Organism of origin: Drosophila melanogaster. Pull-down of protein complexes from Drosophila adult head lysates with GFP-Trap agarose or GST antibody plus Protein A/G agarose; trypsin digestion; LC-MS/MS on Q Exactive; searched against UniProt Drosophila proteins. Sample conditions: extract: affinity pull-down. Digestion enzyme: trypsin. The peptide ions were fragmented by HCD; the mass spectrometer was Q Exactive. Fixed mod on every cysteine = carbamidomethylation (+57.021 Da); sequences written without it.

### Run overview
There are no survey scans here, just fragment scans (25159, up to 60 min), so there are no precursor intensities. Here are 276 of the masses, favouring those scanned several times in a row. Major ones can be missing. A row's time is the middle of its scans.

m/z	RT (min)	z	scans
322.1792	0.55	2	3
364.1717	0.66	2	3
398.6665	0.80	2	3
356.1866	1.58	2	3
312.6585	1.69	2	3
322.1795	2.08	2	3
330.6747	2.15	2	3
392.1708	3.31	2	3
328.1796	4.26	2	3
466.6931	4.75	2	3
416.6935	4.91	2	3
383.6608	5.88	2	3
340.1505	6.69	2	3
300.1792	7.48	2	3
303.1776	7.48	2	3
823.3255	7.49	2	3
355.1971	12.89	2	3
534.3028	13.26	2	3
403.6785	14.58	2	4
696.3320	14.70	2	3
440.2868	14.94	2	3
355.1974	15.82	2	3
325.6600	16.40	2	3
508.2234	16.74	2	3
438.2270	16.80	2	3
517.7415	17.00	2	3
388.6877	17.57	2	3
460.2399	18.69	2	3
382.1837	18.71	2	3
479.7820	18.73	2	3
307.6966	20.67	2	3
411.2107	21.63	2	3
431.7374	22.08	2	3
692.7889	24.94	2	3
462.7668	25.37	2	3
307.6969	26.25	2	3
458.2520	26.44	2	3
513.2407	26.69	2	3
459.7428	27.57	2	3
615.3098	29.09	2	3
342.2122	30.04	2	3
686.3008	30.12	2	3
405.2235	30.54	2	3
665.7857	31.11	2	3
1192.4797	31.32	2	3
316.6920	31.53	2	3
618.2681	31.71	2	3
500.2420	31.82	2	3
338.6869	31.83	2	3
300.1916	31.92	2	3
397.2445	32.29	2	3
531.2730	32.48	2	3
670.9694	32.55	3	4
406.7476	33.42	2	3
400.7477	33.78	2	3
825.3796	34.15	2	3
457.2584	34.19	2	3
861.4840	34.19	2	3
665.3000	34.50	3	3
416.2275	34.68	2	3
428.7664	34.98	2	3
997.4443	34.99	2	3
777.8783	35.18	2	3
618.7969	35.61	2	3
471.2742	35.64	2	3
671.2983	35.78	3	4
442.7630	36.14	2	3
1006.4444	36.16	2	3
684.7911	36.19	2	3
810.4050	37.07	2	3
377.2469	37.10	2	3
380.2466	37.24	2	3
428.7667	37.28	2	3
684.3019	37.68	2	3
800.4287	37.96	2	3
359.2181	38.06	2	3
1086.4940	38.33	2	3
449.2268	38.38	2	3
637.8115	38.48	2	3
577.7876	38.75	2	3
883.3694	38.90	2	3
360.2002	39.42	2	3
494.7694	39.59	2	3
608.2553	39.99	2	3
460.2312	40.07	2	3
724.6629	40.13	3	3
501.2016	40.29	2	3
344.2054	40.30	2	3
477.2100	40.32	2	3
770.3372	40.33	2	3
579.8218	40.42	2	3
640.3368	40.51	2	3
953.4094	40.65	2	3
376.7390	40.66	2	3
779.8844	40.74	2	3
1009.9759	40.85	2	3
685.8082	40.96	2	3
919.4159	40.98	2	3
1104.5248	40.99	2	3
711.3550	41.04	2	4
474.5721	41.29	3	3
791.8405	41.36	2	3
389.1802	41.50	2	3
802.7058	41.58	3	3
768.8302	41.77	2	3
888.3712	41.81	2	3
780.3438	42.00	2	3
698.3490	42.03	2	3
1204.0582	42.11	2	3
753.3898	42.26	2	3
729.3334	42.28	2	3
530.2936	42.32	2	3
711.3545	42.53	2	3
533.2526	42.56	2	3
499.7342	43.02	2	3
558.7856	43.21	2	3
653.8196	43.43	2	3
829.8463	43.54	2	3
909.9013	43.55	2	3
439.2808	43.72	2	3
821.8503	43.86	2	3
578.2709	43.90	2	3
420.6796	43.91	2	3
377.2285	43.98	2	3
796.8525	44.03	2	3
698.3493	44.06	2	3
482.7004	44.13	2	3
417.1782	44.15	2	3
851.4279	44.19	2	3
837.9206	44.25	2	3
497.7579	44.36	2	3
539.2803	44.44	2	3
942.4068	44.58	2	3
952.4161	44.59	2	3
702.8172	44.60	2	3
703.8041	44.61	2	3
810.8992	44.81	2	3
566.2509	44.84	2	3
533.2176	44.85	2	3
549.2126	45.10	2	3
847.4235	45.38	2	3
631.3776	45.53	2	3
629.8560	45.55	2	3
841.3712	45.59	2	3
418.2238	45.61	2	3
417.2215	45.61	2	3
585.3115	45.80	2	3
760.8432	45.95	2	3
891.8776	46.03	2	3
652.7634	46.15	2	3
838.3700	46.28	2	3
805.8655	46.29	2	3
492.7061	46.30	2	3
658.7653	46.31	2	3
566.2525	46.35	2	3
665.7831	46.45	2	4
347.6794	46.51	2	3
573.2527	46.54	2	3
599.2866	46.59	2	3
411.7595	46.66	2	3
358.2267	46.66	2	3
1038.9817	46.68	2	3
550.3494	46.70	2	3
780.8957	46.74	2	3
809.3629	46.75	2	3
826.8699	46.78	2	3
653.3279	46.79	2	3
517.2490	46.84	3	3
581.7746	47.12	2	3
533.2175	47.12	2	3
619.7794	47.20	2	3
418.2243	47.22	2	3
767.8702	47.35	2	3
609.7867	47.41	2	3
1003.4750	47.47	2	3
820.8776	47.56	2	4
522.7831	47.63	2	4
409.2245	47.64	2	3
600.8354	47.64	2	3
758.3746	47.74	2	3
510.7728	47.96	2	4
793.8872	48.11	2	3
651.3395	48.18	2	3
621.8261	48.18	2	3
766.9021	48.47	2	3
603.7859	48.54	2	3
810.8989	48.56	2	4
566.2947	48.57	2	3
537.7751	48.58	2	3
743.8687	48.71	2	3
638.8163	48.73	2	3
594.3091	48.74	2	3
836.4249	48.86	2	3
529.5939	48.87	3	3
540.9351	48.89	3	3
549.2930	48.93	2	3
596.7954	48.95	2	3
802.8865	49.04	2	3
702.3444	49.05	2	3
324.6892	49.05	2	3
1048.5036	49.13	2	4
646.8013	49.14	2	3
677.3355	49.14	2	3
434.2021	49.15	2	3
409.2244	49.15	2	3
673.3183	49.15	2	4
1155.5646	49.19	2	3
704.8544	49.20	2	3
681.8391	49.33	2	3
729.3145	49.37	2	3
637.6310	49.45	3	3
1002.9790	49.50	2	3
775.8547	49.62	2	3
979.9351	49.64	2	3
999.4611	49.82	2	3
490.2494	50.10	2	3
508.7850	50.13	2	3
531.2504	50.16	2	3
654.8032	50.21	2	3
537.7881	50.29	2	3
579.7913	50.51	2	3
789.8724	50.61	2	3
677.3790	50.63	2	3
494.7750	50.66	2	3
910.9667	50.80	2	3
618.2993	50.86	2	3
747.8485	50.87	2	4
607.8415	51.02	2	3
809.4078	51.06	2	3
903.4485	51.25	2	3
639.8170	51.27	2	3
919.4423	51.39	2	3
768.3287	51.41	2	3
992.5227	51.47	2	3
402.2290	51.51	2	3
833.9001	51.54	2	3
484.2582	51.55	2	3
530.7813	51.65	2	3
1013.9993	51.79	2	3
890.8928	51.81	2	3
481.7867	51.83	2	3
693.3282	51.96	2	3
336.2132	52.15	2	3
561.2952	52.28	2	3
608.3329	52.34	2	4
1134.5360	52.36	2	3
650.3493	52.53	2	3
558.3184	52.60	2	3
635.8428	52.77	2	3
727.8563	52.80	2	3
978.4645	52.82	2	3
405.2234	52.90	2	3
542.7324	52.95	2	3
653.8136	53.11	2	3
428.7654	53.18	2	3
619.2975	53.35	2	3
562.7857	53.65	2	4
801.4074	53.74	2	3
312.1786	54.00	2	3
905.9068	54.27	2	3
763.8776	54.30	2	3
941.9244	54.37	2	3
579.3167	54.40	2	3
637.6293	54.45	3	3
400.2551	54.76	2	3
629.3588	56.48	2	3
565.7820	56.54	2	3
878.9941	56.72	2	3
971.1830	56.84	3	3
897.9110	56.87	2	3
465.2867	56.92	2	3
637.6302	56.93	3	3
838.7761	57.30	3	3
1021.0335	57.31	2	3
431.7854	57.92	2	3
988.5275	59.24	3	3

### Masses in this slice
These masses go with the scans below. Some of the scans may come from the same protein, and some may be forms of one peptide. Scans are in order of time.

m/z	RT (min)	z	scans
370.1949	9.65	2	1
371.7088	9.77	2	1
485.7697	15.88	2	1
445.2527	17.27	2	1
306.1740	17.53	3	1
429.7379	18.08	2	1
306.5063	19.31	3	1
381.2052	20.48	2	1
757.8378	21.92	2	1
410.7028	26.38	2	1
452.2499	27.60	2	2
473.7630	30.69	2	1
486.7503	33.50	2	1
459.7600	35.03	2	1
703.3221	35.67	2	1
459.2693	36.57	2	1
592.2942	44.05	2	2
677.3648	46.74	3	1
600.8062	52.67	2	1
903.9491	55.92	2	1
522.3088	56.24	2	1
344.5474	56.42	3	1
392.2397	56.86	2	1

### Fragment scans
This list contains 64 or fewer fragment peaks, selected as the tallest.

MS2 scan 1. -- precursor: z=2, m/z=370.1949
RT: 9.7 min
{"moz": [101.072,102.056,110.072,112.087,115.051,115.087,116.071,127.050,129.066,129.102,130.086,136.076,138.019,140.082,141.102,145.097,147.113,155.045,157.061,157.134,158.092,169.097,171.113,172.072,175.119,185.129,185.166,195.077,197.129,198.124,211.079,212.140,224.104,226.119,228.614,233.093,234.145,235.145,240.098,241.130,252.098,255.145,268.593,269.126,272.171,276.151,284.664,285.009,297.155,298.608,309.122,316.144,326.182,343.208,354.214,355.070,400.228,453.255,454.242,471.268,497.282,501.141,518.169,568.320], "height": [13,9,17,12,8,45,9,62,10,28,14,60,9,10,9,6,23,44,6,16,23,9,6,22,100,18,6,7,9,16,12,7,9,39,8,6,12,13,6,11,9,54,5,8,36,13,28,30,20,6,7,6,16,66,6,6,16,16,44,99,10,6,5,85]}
Peptide: GNPQAPR, secure
Peak assignments: 101.072 is imm Q, 112.087 is imm R-NH3, 141.102 is int AP-CO, 155.045 is b2-NH3, 158.092 is y1-NH3, 169.097 is int AP, 172.072 is b2, 175.119 is y1, 198.124 is int PQ-CO, 226.119 is int PQ, 241.130 is a3, 252.098 is b3-NH3, 255.145 is y2-NH3, 269.126 is b3, 272.171 is y2, 276.151 is y5-NH3(2+), 284.664 is y5(2+), 297.155 is int PQA, 326.182 is y3-NH3, 343.208 is y3, 453.255 is y4-H2O, 454.242 is y4-NH3, 471.268 is y4, 568.320 is y5

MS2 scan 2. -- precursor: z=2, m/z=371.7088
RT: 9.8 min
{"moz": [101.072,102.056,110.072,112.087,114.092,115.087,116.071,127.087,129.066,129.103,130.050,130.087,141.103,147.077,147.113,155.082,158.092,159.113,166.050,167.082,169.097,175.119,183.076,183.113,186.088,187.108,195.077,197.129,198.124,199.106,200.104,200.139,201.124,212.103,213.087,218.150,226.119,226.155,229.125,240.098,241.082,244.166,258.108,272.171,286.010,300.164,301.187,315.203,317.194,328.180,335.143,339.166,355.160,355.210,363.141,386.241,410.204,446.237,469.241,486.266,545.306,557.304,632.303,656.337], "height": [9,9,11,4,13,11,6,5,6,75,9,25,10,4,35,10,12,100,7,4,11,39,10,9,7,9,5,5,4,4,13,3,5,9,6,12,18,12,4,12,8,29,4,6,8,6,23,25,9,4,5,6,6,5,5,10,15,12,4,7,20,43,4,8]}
Peptide: QEVAPAK, secure
Peak assignments: 101.072 is a1, 102.056 is imm E, 129.103 is y1-H2O, 130.087 is y1-NH3, 147.113 is y1, 200.139 is y2-H2O, 201.124 is y2-NH3, 218.150 is y2, 240.098 is b2-H2O, 241.082 is b2-NH3, 258.108 is b2, 315.203 is y3, 339.166 is b3-H2O, 386.241 is y4, 410.204 is b4-H2O

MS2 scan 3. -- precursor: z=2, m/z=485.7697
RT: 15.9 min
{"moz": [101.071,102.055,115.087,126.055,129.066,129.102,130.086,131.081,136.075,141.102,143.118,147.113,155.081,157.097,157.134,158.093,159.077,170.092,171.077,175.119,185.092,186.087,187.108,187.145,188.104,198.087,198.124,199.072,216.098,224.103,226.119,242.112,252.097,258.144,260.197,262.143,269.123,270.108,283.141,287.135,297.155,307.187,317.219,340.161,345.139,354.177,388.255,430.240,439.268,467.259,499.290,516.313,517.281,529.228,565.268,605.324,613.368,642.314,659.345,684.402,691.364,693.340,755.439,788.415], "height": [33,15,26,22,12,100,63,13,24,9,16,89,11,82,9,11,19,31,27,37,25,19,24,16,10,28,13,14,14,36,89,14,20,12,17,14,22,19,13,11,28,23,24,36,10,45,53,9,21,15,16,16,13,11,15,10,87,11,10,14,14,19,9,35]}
Peptide: QSAAPQAGIK, secure
Peak assignments: 101.071 is a1, 129.102 is y1-H2O, 130.086 is y1-NH3, 147.113 is y1, 188.104 is a2, 198.087 is b2-H2O, 199.072 is b2-NH3, 216.098 is b2, 260.197 is y2, 269.123 is b3-H2O, 270.108 is b3-NH3, 287.135 is b3, 297.155 is int APQ, 307.187 is y6(2+), 317.219 is y3, 340.161 is b4-H2O, 354.177 is int PQAG, 388.255 is y4, 467.259 is int PQAGI, 499.290 is y5-NH3, 516.313 is y5, 565.268 is b6-H2O, 613.368 is y6, 684.402 is y7, 693.340 is b8-H2O, 755.439 is y8

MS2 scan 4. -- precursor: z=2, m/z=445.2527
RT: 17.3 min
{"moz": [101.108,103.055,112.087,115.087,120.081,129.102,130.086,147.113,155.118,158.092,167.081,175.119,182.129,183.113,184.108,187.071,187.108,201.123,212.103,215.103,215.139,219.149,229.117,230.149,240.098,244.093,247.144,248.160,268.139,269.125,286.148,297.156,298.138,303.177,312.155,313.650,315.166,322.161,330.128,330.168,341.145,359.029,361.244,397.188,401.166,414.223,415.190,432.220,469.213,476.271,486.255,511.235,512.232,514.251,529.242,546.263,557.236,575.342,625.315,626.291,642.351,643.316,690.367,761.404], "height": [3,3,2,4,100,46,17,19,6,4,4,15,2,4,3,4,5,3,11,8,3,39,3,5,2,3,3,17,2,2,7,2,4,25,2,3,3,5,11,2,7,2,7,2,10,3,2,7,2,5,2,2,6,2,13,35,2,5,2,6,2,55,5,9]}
Peptide: KADVDLTK, secure
Peak assignments: 101.108 is a1, 129.102 is y1-H2O, 130.086 is y1-NH3, 147.113 is y1, 182.129 is b2-H2O, 183.113 is b2-NH3, 230.149 is y2-H2O, 248.160 is y2, 297.156 is b3-H2O, 298.138 is b3-NH3, 315.166 is b3, 361.244 is y3, 476.271 is y4, 512.232 is b5-NH3, 575.342 is y5, 625.315 is b6-NH3, 642.351 is b6, 690.367 is y6, 761.404 is y7

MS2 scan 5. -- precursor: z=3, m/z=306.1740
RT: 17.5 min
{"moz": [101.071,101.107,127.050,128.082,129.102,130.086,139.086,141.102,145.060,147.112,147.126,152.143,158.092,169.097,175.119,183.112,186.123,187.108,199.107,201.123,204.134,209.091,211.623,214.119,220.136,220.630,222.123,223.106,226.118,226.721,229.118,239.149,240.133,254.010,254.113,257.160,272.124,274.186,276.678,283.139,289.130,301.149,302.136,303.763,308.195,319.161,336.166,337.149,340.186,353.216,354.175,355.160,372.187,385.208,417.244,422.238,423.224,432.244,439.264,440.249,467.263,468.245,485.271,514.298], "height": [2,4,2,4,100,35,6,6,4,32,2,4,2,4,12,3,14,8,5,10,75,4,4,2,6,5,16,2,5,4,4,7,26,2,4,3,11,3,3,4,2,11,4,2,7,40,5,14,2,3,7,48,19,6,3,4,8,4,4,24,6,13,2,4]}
Peptide: QKDIIDGK, secure
Peak assignments: 101.071 is a1, 101.107 is imm K, 129.102 is y1-H2O, 130.086 is y1-NH3, 147.112 is y1, 186.123 is y2-H2O, 187.108 is y2-NH3, 201.123 is int DI-CO, 204.134 is y2, 229.118 is int DI, 239.149 is b2-H2O, 240.133 is b2-NH3, 257.160 is b2, 301.149 is y3-H2O, 302.136 is y3-NH3, 319.161 is y3, 354.175 is b3-H2O, 355.160 is b3-NH3, 372.187 is b3, 432.244 is y4, 467.263 is b4-H2O, 468.245 is b4-NH3, 485.271 is b4

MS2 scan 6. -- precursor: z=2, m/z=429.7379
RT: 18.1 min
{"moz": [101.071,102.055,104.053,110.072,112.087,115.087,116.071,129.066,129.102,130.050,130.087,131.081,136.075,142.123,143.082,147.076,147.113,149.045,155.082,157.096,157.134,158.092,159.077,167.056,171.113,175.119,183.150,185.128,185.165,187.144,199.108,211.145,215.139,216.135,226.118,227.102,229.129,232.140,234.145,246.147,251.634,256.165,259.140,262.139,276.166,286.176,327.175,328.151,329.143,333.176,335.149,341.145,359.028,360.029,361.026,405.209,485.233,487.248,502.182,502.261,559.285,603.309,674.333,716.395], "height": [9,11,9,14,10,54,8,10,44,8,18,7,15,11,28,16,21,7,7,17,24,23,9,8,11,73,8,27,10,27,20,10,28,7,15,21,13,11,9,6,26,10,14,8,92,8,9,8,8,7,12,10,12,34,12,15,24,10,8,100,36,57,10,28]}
Peptide: AAITPETR, secure
Peak assignments: 102.055 is imm E, 112.087 is imm R-NH3, 115.087 is a2, 143.082 is b2, 157.134 is int AI-CO, 158.092 is y1-NH3, 171.113 is int TP-CO, 175.119 is y1, 185.128 is int AI, 187.144 is int IT-CO, 199.108 is int TP, 215.139 is int IT, 227.102 is int PE, 251.634 is y4(2+), 256.165 is b3, 259.140 is y2-NH3, 276.166 is y2, 286.176 is int AIT, 328.151 is int TPE, 405.209 is y3, 485.233 is y4-NH3, 502.261 is y4, 603.309 is y5, 716.395 is y6

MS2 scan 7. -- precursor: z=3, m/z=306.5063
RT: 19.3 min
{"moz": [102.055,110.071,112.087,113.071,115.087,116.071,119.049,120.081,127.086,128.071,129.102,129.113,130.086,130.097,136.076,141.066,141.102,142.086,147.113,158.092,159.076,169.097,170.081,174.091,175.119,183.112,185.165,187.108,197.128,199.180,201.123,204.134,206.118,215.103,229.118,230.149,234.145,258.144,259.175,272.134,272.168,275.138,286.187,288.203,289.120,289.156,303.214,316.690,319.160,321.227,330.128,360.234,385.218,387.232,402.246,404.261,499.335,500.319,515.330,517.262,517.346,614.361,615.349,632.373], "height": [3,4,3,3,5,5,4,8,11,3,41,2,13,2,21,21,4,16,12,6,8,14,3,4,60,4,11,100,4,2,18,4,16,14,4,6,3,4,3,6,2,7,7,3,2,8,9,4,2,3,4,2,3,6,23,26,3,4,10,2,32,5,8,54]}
Peptide: ADVDLTKR, secure
Peak assignments: 112.087 is imm R-NH3, 129.113 is imm R, 158.092 is y1-NH3, 159.076 is a2, 175.119 is y1, 258.144 is a3, 259.175 is y4(2+), 286.187 is y2-NH3, 303.214 is y2, 316.690 is y5(2+), 330.128 is int DVD, 387.232 is y3-NH3, 404.261 is y3, 499.335 is y4-H2O, 500.319 is y4-NH3, 517.346 is y4, 614.361 is y5-H2O, 615.349 is y5-NH3, 632.373 is y5

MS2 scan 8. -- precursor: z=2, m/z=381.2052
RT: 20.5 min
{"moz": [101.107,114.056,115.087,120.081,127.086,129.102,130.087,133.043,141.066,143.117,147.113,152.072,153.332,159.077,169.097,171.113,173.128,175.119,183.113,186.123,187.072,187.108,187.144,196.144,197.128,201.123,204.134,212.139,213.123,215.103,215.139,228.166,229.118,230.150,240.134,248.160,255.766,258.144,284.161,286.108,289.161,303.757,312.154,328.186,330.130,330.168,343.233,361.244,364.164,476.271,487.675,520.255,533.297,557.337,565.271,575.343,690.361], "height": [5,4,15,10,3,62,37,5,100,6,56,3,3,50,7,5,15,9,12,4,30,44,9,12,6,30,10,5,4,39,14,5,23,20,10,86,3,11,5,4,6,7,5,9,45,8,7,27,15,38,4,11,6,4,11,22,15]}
Relative to scan 4, the neutral mass is about 128.10 Da lighter. Shared peaks include scan 4's y1, y2, y3, y4, y5 and y6. Moved by the same mass: scan 4's b3 to 187.072 (b2 here).
Peptide: ADVDLTK, secure
Peak assignments: 101.107 is imm K, 129.102 is y1-H2O, 130.087 is y1-NH3, 147.113 is y1, 159.077 is a2, 187.072 is b2, 230.150 is y2-H2O, 248.160 is y2, 258.144 is a3, 312.154 is int DLT-H2O, 328.186 is int VDL, 330.130 is int DVD, 330.168 is int DLT, 343.233 is y3-H2O, 361.244 is y3, 476.271 is y4, 557.337 is y5-H2O, 575.343 is y5, 690.361 is y6

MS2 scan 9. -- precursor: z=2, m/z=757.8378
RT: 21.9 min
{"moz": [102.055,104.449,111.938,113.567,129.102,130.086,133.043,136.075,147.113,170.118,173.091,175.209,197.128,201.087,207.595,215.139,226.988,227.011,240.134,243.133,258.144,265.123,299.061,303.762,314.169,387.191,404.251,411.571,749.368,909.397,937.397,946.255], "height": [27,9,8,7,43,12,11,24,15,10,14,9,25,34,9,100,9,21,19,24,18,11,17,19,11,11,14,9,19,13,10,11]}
Peptide: ELAEYCTDEKEK, secure
Peak assignments: 102.055 is a1, 129.102 is y1-H2O, 130.086 is y1-NH3, 133.043 is imm C(cam), 136.075 is imm Y, 147.113 is y1, 173.091 is int AE-CO, 201.087 is int AE, 215.139 is a2, 243.133 is b2, 258.144 is y2-H2O, 314.169 is b3, 404.251 is y3, 749.368 is y6, 909.397 is y7

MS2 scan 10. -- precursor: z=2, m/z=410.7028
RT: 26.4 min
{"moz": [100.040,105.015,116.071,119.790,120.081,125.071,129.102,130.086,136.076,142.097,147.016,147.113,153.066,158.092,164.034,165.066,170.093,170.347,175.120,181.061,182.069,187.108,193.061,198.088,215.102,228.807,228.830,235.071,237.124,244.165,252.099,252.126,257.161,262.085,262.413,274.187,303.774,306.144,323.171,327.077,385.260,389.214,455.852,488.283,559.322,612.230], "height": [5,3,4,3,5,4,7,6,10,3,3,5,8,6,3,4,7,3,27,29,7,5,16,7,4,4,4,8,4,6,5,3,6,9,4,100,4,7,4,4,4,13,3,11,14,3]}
Peptide: NM[+15.9949]AVDVR, secure
Peak assignments: 158.092 is y1-NH3, 175.120 is y1, 187.108 is int VD-CO, 198.088 is b2-CH4SO, 215.102 is int VD, 257.161 is y2-NH3, 262.085 is b2, 274.187 is y2, 389.214 is y3, 488.283 is y4, 559.322 is y5

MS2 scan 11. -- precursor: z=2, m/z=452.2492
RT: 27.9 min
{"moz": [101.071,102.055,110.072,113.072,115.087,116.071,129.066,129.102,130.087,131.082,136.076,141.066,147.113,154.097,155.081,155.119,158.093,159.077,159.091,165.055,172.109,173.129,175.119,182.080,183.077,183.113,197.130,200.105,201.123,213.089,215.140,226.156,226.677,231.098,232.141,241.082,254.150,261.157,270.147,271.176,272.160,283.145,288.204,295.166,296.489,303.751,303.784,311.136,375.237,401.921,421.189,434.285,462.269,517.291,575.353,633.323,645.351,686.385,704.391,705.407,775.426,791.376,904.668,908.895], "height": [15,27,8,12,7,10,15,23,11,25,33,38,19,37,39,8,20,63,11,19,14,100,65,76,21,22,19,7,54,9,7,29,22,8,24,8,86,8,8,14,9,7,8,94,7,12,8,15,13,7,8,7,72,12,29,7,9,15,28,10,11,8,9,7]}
Peptide: QAEISSLR, secure
Peak assignments: 101.071 is a1, 102.055 is imm E, 158.093 is y1-NH3, 172.109 is a2, 175.119 is y1, 183.077 is b2-NH3, 200.105 is b2, 271.176 is y2-NH3, 288.204 is y2, 311.136 is b3-H2O, 375.237 is y3, 462.269 is y4, 575.353 is y5, 686.385 is y6-H2O, 704.391 is y6, 775.426 is y7

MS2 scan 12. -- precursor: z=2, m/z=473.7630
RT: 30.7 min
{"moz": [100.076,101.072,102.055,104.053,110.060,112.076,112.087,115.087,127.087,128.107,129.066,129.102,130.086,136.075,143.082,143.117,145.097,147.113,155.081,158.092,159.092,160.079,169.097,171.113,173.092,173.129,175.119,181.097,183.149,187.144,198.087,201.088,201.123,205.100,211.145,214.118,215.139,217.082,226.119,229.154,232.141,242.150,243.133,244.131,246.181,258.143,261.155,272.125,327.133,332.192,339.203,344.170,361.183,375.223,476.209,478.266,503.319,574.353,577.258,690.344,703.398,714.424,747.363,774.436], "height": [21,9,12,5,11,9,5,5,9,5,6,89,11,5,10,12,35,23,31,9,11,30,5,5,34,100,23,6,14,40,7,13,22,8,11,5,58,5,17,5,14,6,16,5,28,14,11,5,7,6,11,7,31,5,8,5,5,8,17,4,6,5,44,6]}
Peptide: ATAEASGIKV, secure
Peak assignments: 100.076 is y1-H2O, 102.055 is imm E, 145.097 is a2, 155.081 is b2-H2O, 173.092 is b2, 226.119 is b3-H2O, 229.154 is y2-NH3, 244.131 is b3, 246.181 is y2, 503.319 is y5, 574.353 is y6, 703.398 is y7, 774.436 is y8

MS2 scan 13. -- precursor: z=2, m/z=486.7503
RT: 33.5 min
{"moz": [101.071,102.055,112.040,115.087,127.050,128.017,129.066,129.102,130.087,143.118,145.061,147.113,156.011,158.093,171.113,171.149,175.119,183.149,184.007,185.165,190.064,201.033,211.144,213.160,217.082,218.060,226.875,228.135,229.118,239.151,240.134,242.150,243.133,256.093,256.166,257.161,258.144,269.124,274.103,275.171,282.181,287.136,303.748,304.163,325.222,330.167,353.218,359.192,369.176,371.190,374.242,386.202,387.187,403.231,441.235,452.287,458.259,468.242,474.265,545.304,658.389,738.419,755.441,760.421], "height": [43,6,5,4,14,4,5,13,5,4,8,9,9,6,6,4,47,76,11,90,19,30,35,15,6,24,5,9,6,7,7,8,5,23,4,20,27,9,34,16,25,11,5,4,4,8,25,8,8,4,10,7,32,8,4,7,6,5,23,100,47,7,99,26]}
Peptide: GCPLAAVER, secure
Peak assignments: 102.055 is imm E, 158.093 is y1-NH3, 175.119 is y1, 190.064 is a2, 218.060 is b2, 242.150 is int AAV, 256.166 is int LAA, 282.181 is int PLA, 287.136 is y2-NH3, 304.163 is y2, 353.218 is int PLAA, 386.202 is y3-NH3, 403.231 is y3, 452.287 is int PLAAV, 474.265 is y4, 545.304 is y5, 658.389 is y6, 738.419 is y7-NH3, 755.441 is y7

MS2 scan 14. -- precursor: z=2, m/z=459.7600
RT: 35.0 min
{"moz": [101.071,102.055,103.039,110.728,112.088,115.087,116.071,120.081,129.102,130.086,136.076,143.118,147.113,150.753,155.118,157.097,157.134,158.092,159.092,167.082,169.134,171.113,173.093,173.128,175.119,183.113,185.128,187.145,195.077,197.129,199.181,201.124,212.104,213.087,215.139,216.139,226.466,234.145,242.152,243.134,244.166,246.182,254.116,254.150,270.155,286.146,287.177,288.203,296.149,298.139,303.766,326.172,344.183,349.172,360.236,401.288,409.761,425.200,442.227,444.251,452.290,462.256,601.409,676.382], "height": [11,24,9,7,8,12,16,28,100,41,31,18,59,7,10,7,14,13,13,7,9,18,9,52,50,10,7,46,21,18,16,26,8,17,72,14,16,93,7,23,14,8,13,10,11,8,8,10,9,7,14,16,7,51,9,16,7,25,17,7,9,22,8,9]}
Peptide: LETILN[+0.9840]SK, secure
Peak assignments: 102.055 is imm E, 129.102 is y1-H2O, 130.086 is y1-NH3, 147.113 is y1, 215.139 is a2, 234.145 is y2, 243.134 is b2, 326.172 is b3-H2O, 344.183 is b3, 349.172 is y3, 462.256 is y4, 676.382 is y6

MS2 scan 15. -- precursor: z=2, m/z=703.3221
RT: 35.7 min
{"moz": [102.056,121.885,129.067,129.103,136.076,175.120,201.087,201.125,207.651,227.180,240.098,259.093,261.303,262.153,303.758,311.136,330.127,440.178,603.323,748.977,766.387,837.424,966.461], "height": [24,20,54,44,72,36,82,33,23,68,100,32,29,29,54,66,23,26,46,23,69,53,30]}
Peptide: [-17.0265]-QQAEEAYNNLSR, secure
Peak assignments: 102.056 is imm E, 136.076 is imm Y, 175.120 is y1, 201.087 is int AE, 201.125 is int LS, 240.098 is b2, 259.093 is int EE, 262.153 is y2, 311.136 is b3, 440.178 is b4, 603.323 is y5, 766.387 is y6, 837.424 is y7, 966.461 is y8

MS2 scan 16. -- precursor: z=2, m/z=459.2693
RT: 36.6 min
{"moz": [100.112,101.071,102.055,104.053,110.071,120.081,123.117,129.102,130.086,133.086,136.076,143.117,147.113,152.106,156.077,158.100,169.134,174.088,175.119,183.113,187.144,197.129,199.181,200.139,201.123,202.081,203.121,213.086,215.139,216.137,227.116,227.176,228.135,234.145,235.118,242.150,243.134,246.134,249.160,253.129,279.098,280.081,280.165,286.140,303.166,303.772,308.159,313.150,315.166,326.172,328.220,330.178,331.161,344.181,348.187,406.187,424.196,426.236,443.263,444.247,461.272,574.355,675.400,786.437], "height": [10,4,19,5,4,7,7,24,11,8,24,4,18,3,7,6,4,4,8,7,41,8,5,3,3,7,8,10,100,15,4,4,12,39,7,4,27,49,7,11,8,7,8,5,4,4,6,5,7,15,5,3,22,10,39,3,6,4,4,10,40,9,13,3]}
Relative to scan 14, the neutral mass is about 0.98 Da lighter. Shared peaks include scan 14's b2, b3, y1 and y2. Shifted by that mass: scan 14's y3 to 348.187, y4 to 461.272, y6 to 675.400.
Peptide: LETILNSK, secure
Peak assignments: 102.055 is imm E, 129.102 is y1-H2O, 130.086 is y1-NH3, 147.113 is y1, 174.088 is int NS-CO, 199.181 is int IL-CO, 200.139 is int LN-CO, 202.081 is int NS, 215.139 is a2, 216.137 is y2-H2O, 227.176 is int IL, 228.135 is int LN, 234.145 is y2, 243.134 is b2, 315.166 is int LNS, 326.172 is b3-H2O, 328.220 is int TIL, 330.178 is y3-H2O, 331.161 is y3-NH3, 344.181 is b3, 348.187 is y3, 443.263 is y4-H2O, 444.247 is y4-NH3, 461.272 is y4, 574.355 is y5, 675.400 is y6, 786.437 is y7-H2O

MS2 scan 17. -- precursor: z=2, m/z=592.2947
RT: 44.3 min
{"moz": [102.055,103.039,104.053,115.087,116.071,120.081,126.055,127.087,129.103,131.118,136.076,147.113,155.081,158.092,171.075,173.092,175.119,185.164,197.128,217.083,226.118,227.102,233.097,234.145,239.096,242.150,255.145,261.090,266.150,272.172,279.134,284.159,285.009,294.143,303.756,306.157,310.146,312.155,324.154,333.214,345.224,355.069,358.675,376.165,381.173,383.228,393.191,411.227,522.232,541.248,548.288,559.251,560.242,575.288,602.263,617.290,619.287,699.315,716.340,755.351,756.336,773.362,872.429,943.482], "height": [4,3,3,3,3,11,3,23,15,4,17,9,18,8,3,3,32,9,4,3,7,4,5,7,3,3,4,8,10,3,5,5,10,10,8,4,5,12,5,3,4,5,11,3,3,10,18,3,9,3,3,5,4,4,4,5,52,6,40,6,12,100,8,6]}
Peptide: [-17.0265]-QSLVGPPESMR, secure
Peak assignments: 102.055 is imm E, 104.053 is imm M, 127.087 is int GP-CO, 155.081 is int GP, 158.092 is y1-NH3, 171.075 is a2, 175.119 is y1, 217.083 is int ES, 227.102 is int PE, 284.159 is a3, 294.143 is b3-H2O, 306.157 is y2, 310.146 is y5(2+), 312.155 is b3, 324.154 is int PPE, 358.675 is y6(2+), 376.165 is y3-NH3, 383.228 is a4, 393.191 is y3, 411.227 is b4, 522.232 is y4, 602.263 is y5-NH3, 619.287 is y5, 699.315 is y6-NH3, 716.340 is y6, 755.351 is y7-H2O, 756.336 is y7-NH3, 773.362 is y7, 872.429 is y8

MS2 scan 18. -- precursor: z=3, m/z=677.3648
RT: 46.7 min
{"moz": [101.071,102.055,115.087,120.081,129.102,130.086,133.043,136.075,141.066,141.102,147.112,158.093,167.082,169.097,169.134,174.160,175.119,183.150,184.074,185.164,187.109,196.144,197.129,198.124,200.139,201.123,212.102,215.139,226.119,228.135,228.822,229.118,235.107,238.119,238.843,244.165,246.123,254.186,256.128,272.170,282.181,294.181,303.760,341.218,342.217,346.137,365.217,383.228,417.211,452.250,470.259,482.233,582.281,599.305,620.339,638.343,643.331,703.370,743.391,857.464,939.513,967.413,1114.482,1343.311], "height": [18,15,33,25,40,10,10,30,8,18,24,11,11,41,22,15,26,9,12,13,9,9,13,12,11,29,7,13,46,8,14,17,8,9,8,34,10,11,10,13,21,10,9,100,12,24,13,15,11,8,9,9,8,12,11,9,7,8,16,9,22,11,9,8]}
Peptide: VEPAITPSAPQPVTTAEPPK, probable
Peak assignments: 101.071 is imm Q, 102.055 is imm E, 129.102 is y1-H2O, 130.086 is y1-NH3, 147.112 is y1, 201.123 is a2, 229.118 is b2, 238.119 is int PSA-H2O, 244.165 is y2, 256.128 is int PSA, 282.181 is int PAI, 341.218 is y3, 383.228 is int PAIT, 452.250 is y4-H2O, 470.259 is y4, 599.305 is int PVTTAE, 743.391 is y7, 939.513 is y9

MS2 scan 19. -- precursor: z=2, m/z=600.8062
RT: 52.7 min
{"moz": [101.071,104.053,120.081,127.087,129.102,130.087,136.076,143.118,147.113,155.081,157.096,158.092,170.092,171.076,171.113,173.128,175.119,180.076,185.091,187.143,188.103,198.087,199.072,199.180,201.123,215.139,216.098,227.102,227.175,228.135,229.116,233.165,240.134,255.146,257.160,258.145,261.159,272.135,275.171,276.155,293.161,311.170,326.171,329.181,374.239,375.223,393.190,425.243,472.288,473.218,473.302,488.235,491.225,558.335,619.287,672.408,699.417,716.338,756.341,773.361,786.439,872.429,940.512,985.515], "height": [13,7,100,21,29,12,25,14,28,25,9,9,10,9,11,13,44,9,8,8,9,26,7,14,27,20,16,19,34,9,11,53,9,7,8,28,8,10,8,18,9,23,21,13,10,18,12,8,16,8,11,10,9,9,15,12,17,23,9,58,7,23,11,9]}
Compared with scan 17, this peptide measures about 17.02 Da heavier. The peaks in common include that scan's y1, y3, y5, y6, y7 and y8. Shifted by that mass: scan 17's b3 to 329.181.
Peptide: QSLVGPPESMR, secure
Peak assignments: 101.071 is a1, 104.053 is imm M, 158.092 is y1-NH3, 175.119 is y1, 188.103 is a2, 198.087 is b2-H2O, 199.072 is b2-NH3, 216.098 is b2, 311.170 is b3-H2O, 329.181 is b3, 393.190 is y3, 619.287 is y5, 716.338 is y6, 756.341 is y7-NH3, 773.361 is y7, 872.429 is y8, 985.515 is y9

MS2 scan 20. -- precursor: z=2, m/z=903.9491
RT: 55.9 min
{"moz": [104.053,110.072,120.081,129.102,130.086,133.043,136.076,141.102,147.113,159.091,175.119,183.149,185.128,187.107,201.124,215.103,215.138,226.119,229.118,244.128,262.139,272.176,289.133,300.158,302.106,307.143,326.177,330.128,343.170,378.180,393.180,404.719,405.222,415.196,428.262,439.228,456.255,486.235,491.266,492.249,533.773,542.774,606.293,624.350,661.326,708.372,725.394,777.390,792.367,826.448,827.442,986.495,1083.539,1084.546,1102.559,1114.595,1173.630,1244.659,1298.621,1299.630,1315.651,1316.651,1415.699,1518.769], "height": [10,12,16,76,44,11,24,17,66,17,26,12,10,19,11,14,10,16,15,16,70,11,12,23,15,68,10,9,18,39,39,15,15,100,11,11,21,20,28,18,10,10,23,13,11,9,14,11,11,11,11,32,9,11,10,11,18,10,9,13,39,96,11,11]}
Peptide: RGELPATTSTSVDVMDK, secure
Peak assignments: 104.053 is imm M, 129.102 is y1-H2O, 130.086 is y1-NH3, 147.113 is y1, 244.128 is y2-H2O, 262.139 is y2, 343.170 is b3, 393.180 is y3, 404.719 is b8-H2O(2+), 405.222 is b8-H2O(2+) iso1, 428.262 is a4, 439.228 is b4-NH3, 456.255 is b4, 492.249 is y4, 624.350 is b6, 708.372 is b7-NH3, 725.394 is b7, 826.448 is b8, 1083.539 is b11-H2O, 1084.546 is b11-H2O iso1, 1298.621 is b13-NH3, 1299.630 is b13-NH3 iso1, 1315.651 is b13

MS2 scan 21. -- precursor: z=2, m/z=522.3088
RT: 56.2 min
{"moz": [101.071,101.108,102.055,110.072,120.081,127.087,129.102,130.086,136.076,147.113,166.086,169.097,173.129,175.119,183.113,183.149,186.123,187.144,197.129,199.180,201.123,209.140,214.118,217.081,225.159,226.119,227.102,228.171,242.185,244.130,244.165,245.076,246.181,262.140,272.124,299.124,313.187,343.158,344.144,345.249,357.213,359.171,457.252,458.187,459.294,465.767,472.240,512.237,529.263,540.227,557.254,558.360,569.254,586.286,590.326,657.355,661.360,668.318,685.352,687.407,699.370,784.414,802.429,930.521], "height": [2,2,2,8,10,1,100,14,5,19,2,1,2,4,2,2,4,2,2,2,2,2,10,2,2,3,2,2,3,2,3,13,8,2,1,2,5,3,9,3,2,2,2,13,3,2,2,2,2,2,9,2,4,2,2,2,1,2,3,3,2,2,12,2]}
Peptide: LKDEVNVVK, secure
Peak assignments: 101.108 is imm K, 102.055 is imm E, 129.102 is y1-H2O, 130.086 is y1-NH3, 147.113 is y1, 225.159 is b2-NH3, 228.171 is y2-H2O, 242.185 is b2, 246.181 is y2, 313.187 is int VNV, 343.158 is int EVN, 344.144 is int DEV, 345.249 is y3, 357.213 is b3, 457.252 is y8-NH3(2+), 458.187 is int DEVN, 459.294 is y4, 465.767 is y8(2+), 472.240 is int KDEV, 558.360 is y5, 687.407 is y6, 699.370 is b6, 784.414 is y7-H2O, 802.429 is y7, 930.521 is y8

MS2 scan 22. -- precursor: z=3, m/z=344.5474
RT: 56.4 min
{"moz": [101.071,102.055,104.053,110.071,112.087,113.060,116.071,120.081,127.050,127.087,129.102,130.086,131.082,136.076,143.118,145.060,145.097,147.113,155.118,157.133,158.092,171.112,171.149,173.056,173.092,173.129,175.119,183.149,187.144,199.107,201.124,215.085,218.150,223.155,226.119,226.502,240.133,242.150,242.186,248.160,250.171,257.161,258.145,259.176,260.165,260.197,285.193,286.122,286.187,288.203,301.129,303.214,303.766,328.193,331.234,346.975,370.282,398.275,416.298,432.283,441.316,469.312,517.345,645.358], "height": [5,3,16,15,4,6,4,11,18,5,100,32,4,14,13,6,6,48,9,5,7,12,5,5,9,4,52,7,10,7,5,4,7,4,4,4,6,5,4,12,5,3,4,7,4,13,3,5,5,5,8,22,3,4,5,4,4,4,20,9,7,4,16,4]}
Peptide: KVGIAMTAIK, secure
Peak assignments: 104.053 is imm M, 129.102 is y1-H2O, 130.086 is y1-NH3, 147.113 is y1, 242.150 is int GIA, 242.186 is y2-H2O, 260.197 is y2, 285.193 is b3, 331.234 is y3, 370.282 is a4, 398.275 is b4, 432.283 is y4, 441.316 is a5, 469.312 is b5

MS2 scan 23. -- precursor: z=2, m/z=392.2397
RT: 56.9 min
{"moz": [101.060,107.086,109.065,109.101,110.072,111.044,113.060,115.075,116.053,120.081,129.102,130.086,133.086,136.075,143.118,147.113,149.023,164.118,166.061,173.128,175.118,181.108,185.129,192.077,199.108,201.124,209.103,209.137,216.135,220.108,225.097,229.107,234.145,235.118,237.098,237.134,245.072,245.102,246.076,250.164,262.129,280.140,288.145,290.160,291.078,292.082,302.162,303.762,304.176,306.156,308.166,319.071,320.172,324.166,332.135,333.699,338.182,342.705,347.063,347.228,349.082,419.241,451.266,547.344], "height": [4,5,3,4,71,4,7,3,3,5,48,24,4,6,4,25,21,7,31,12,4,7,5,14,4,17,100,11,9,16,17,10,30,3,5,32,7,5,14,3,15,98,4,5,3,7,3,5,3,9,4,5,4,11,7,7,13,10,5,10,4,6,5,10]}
Peptide: VHSIISK, secure
Peak assignments: 110.072 is imm H, 129.102 is y1-H2O, 130.086 is y1-NH3, 147.113 is y1, 209.137 is a2, 216.135 is y2-H2O, 234.145 is y2, 237.134 is b2, 306.156 is b3-H2O, 320.172 is int HSI-H2O, 324.166 is b3, 333.699 is y6-H2O(2+), 338.182 is int HSI, 342.705 is y6(2+), 347.228 is y3, 419.241 is b4-H2O, 451.266 is int HSII, 547.344 is y5

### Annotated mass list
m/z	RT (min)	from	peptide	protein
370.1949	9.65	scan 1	GNPQAPR	Grx5
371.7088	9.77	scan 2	QEVAPAK	uncNacbeta
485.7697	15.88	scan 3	QSAAPQAGIK	uncNacbeta
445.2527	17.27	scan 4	KADVDLTK	RpS18
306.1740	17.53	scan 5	QKDIIDGK	RpS18
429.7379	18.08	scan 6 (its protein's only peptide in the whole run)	AAITPETR	CG5902 (rests on one peptide)
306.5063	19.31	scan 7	ADVDLTKR	RpS18
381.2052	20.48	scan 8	ADVDLTK	RpS18
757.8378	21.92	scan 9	ELAEYCTDEKEK	Cpr
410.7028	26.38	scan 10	NM[+15.9949]AVDVR	Cpr
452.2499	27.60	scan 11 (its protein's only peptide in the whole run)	QAEISSLR	Uch-L5 (rests on one peptide)
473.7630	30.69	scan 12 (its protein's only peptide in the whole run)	ATAEASGIKV	EbpIII (rests on one peptide)
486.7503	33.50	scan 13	GCPLAAVER	eIF3c
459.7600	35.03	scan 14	LETILN[+0.9840]SK	Karybeta3
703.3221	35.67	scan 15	[-17.0265]-QQAEEAYNNLSR	Karybeta3
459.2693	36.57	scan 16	LETILNSK	Karybeta3
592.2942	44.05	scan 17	[-17.0265]-QSLVGPPESMR	eIF3c
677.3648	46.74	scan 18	VEPAITPSAPQPVTTAEPPK	uncNacbeta
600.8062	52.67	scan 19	QSLVGPPESMR	eIF3c
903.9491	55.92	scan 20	RGELPATTSTSVDVMDK	eIF3c
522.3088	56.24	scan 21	LKDEVNVVK	eIF3c
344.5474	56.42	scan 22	KVGIAMTAIK	RpS18
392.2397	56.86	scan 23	VHSIISK	eIF3c

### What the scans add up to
- Scans 2, 3 and 18: 3 peptides of Transcription factor BTF3 (uncNacbeta, Q9VPR2). These scans cover residues 404-423, 502-508 and 645-654 of its 795 residues.
- Scans 4, 5, 7, 8 and 22: 5 peptides of Small ribosomal subunit protein uS13 (RpS18, P41094). These scans cover residues 25-34, 47-55 and 87-94 of its 152 residues.
- Scans 9 and 10: 2 peptides of NADPH--cytochrome P450 reductase (Cpr, Q27597). These scans cover residues 392-403 and 636-642 of its 679 residues.
- Scans 13, 17, 19, 20, 21 and 23: 5 peptides of Eukaryotic translation initiation factor 3 subunit C (eIF3c, A1ZAX1). These scans cover residues 419-427, 450-458, 500-516, 690-700 and 784-790 of its 910 residues.
- Scans 14, 15 and 16: 2 peptides of FI07923p (Karybeta3, Q9VN44). These scans cover residues 24-35 and 490-497 of its 1105 residues.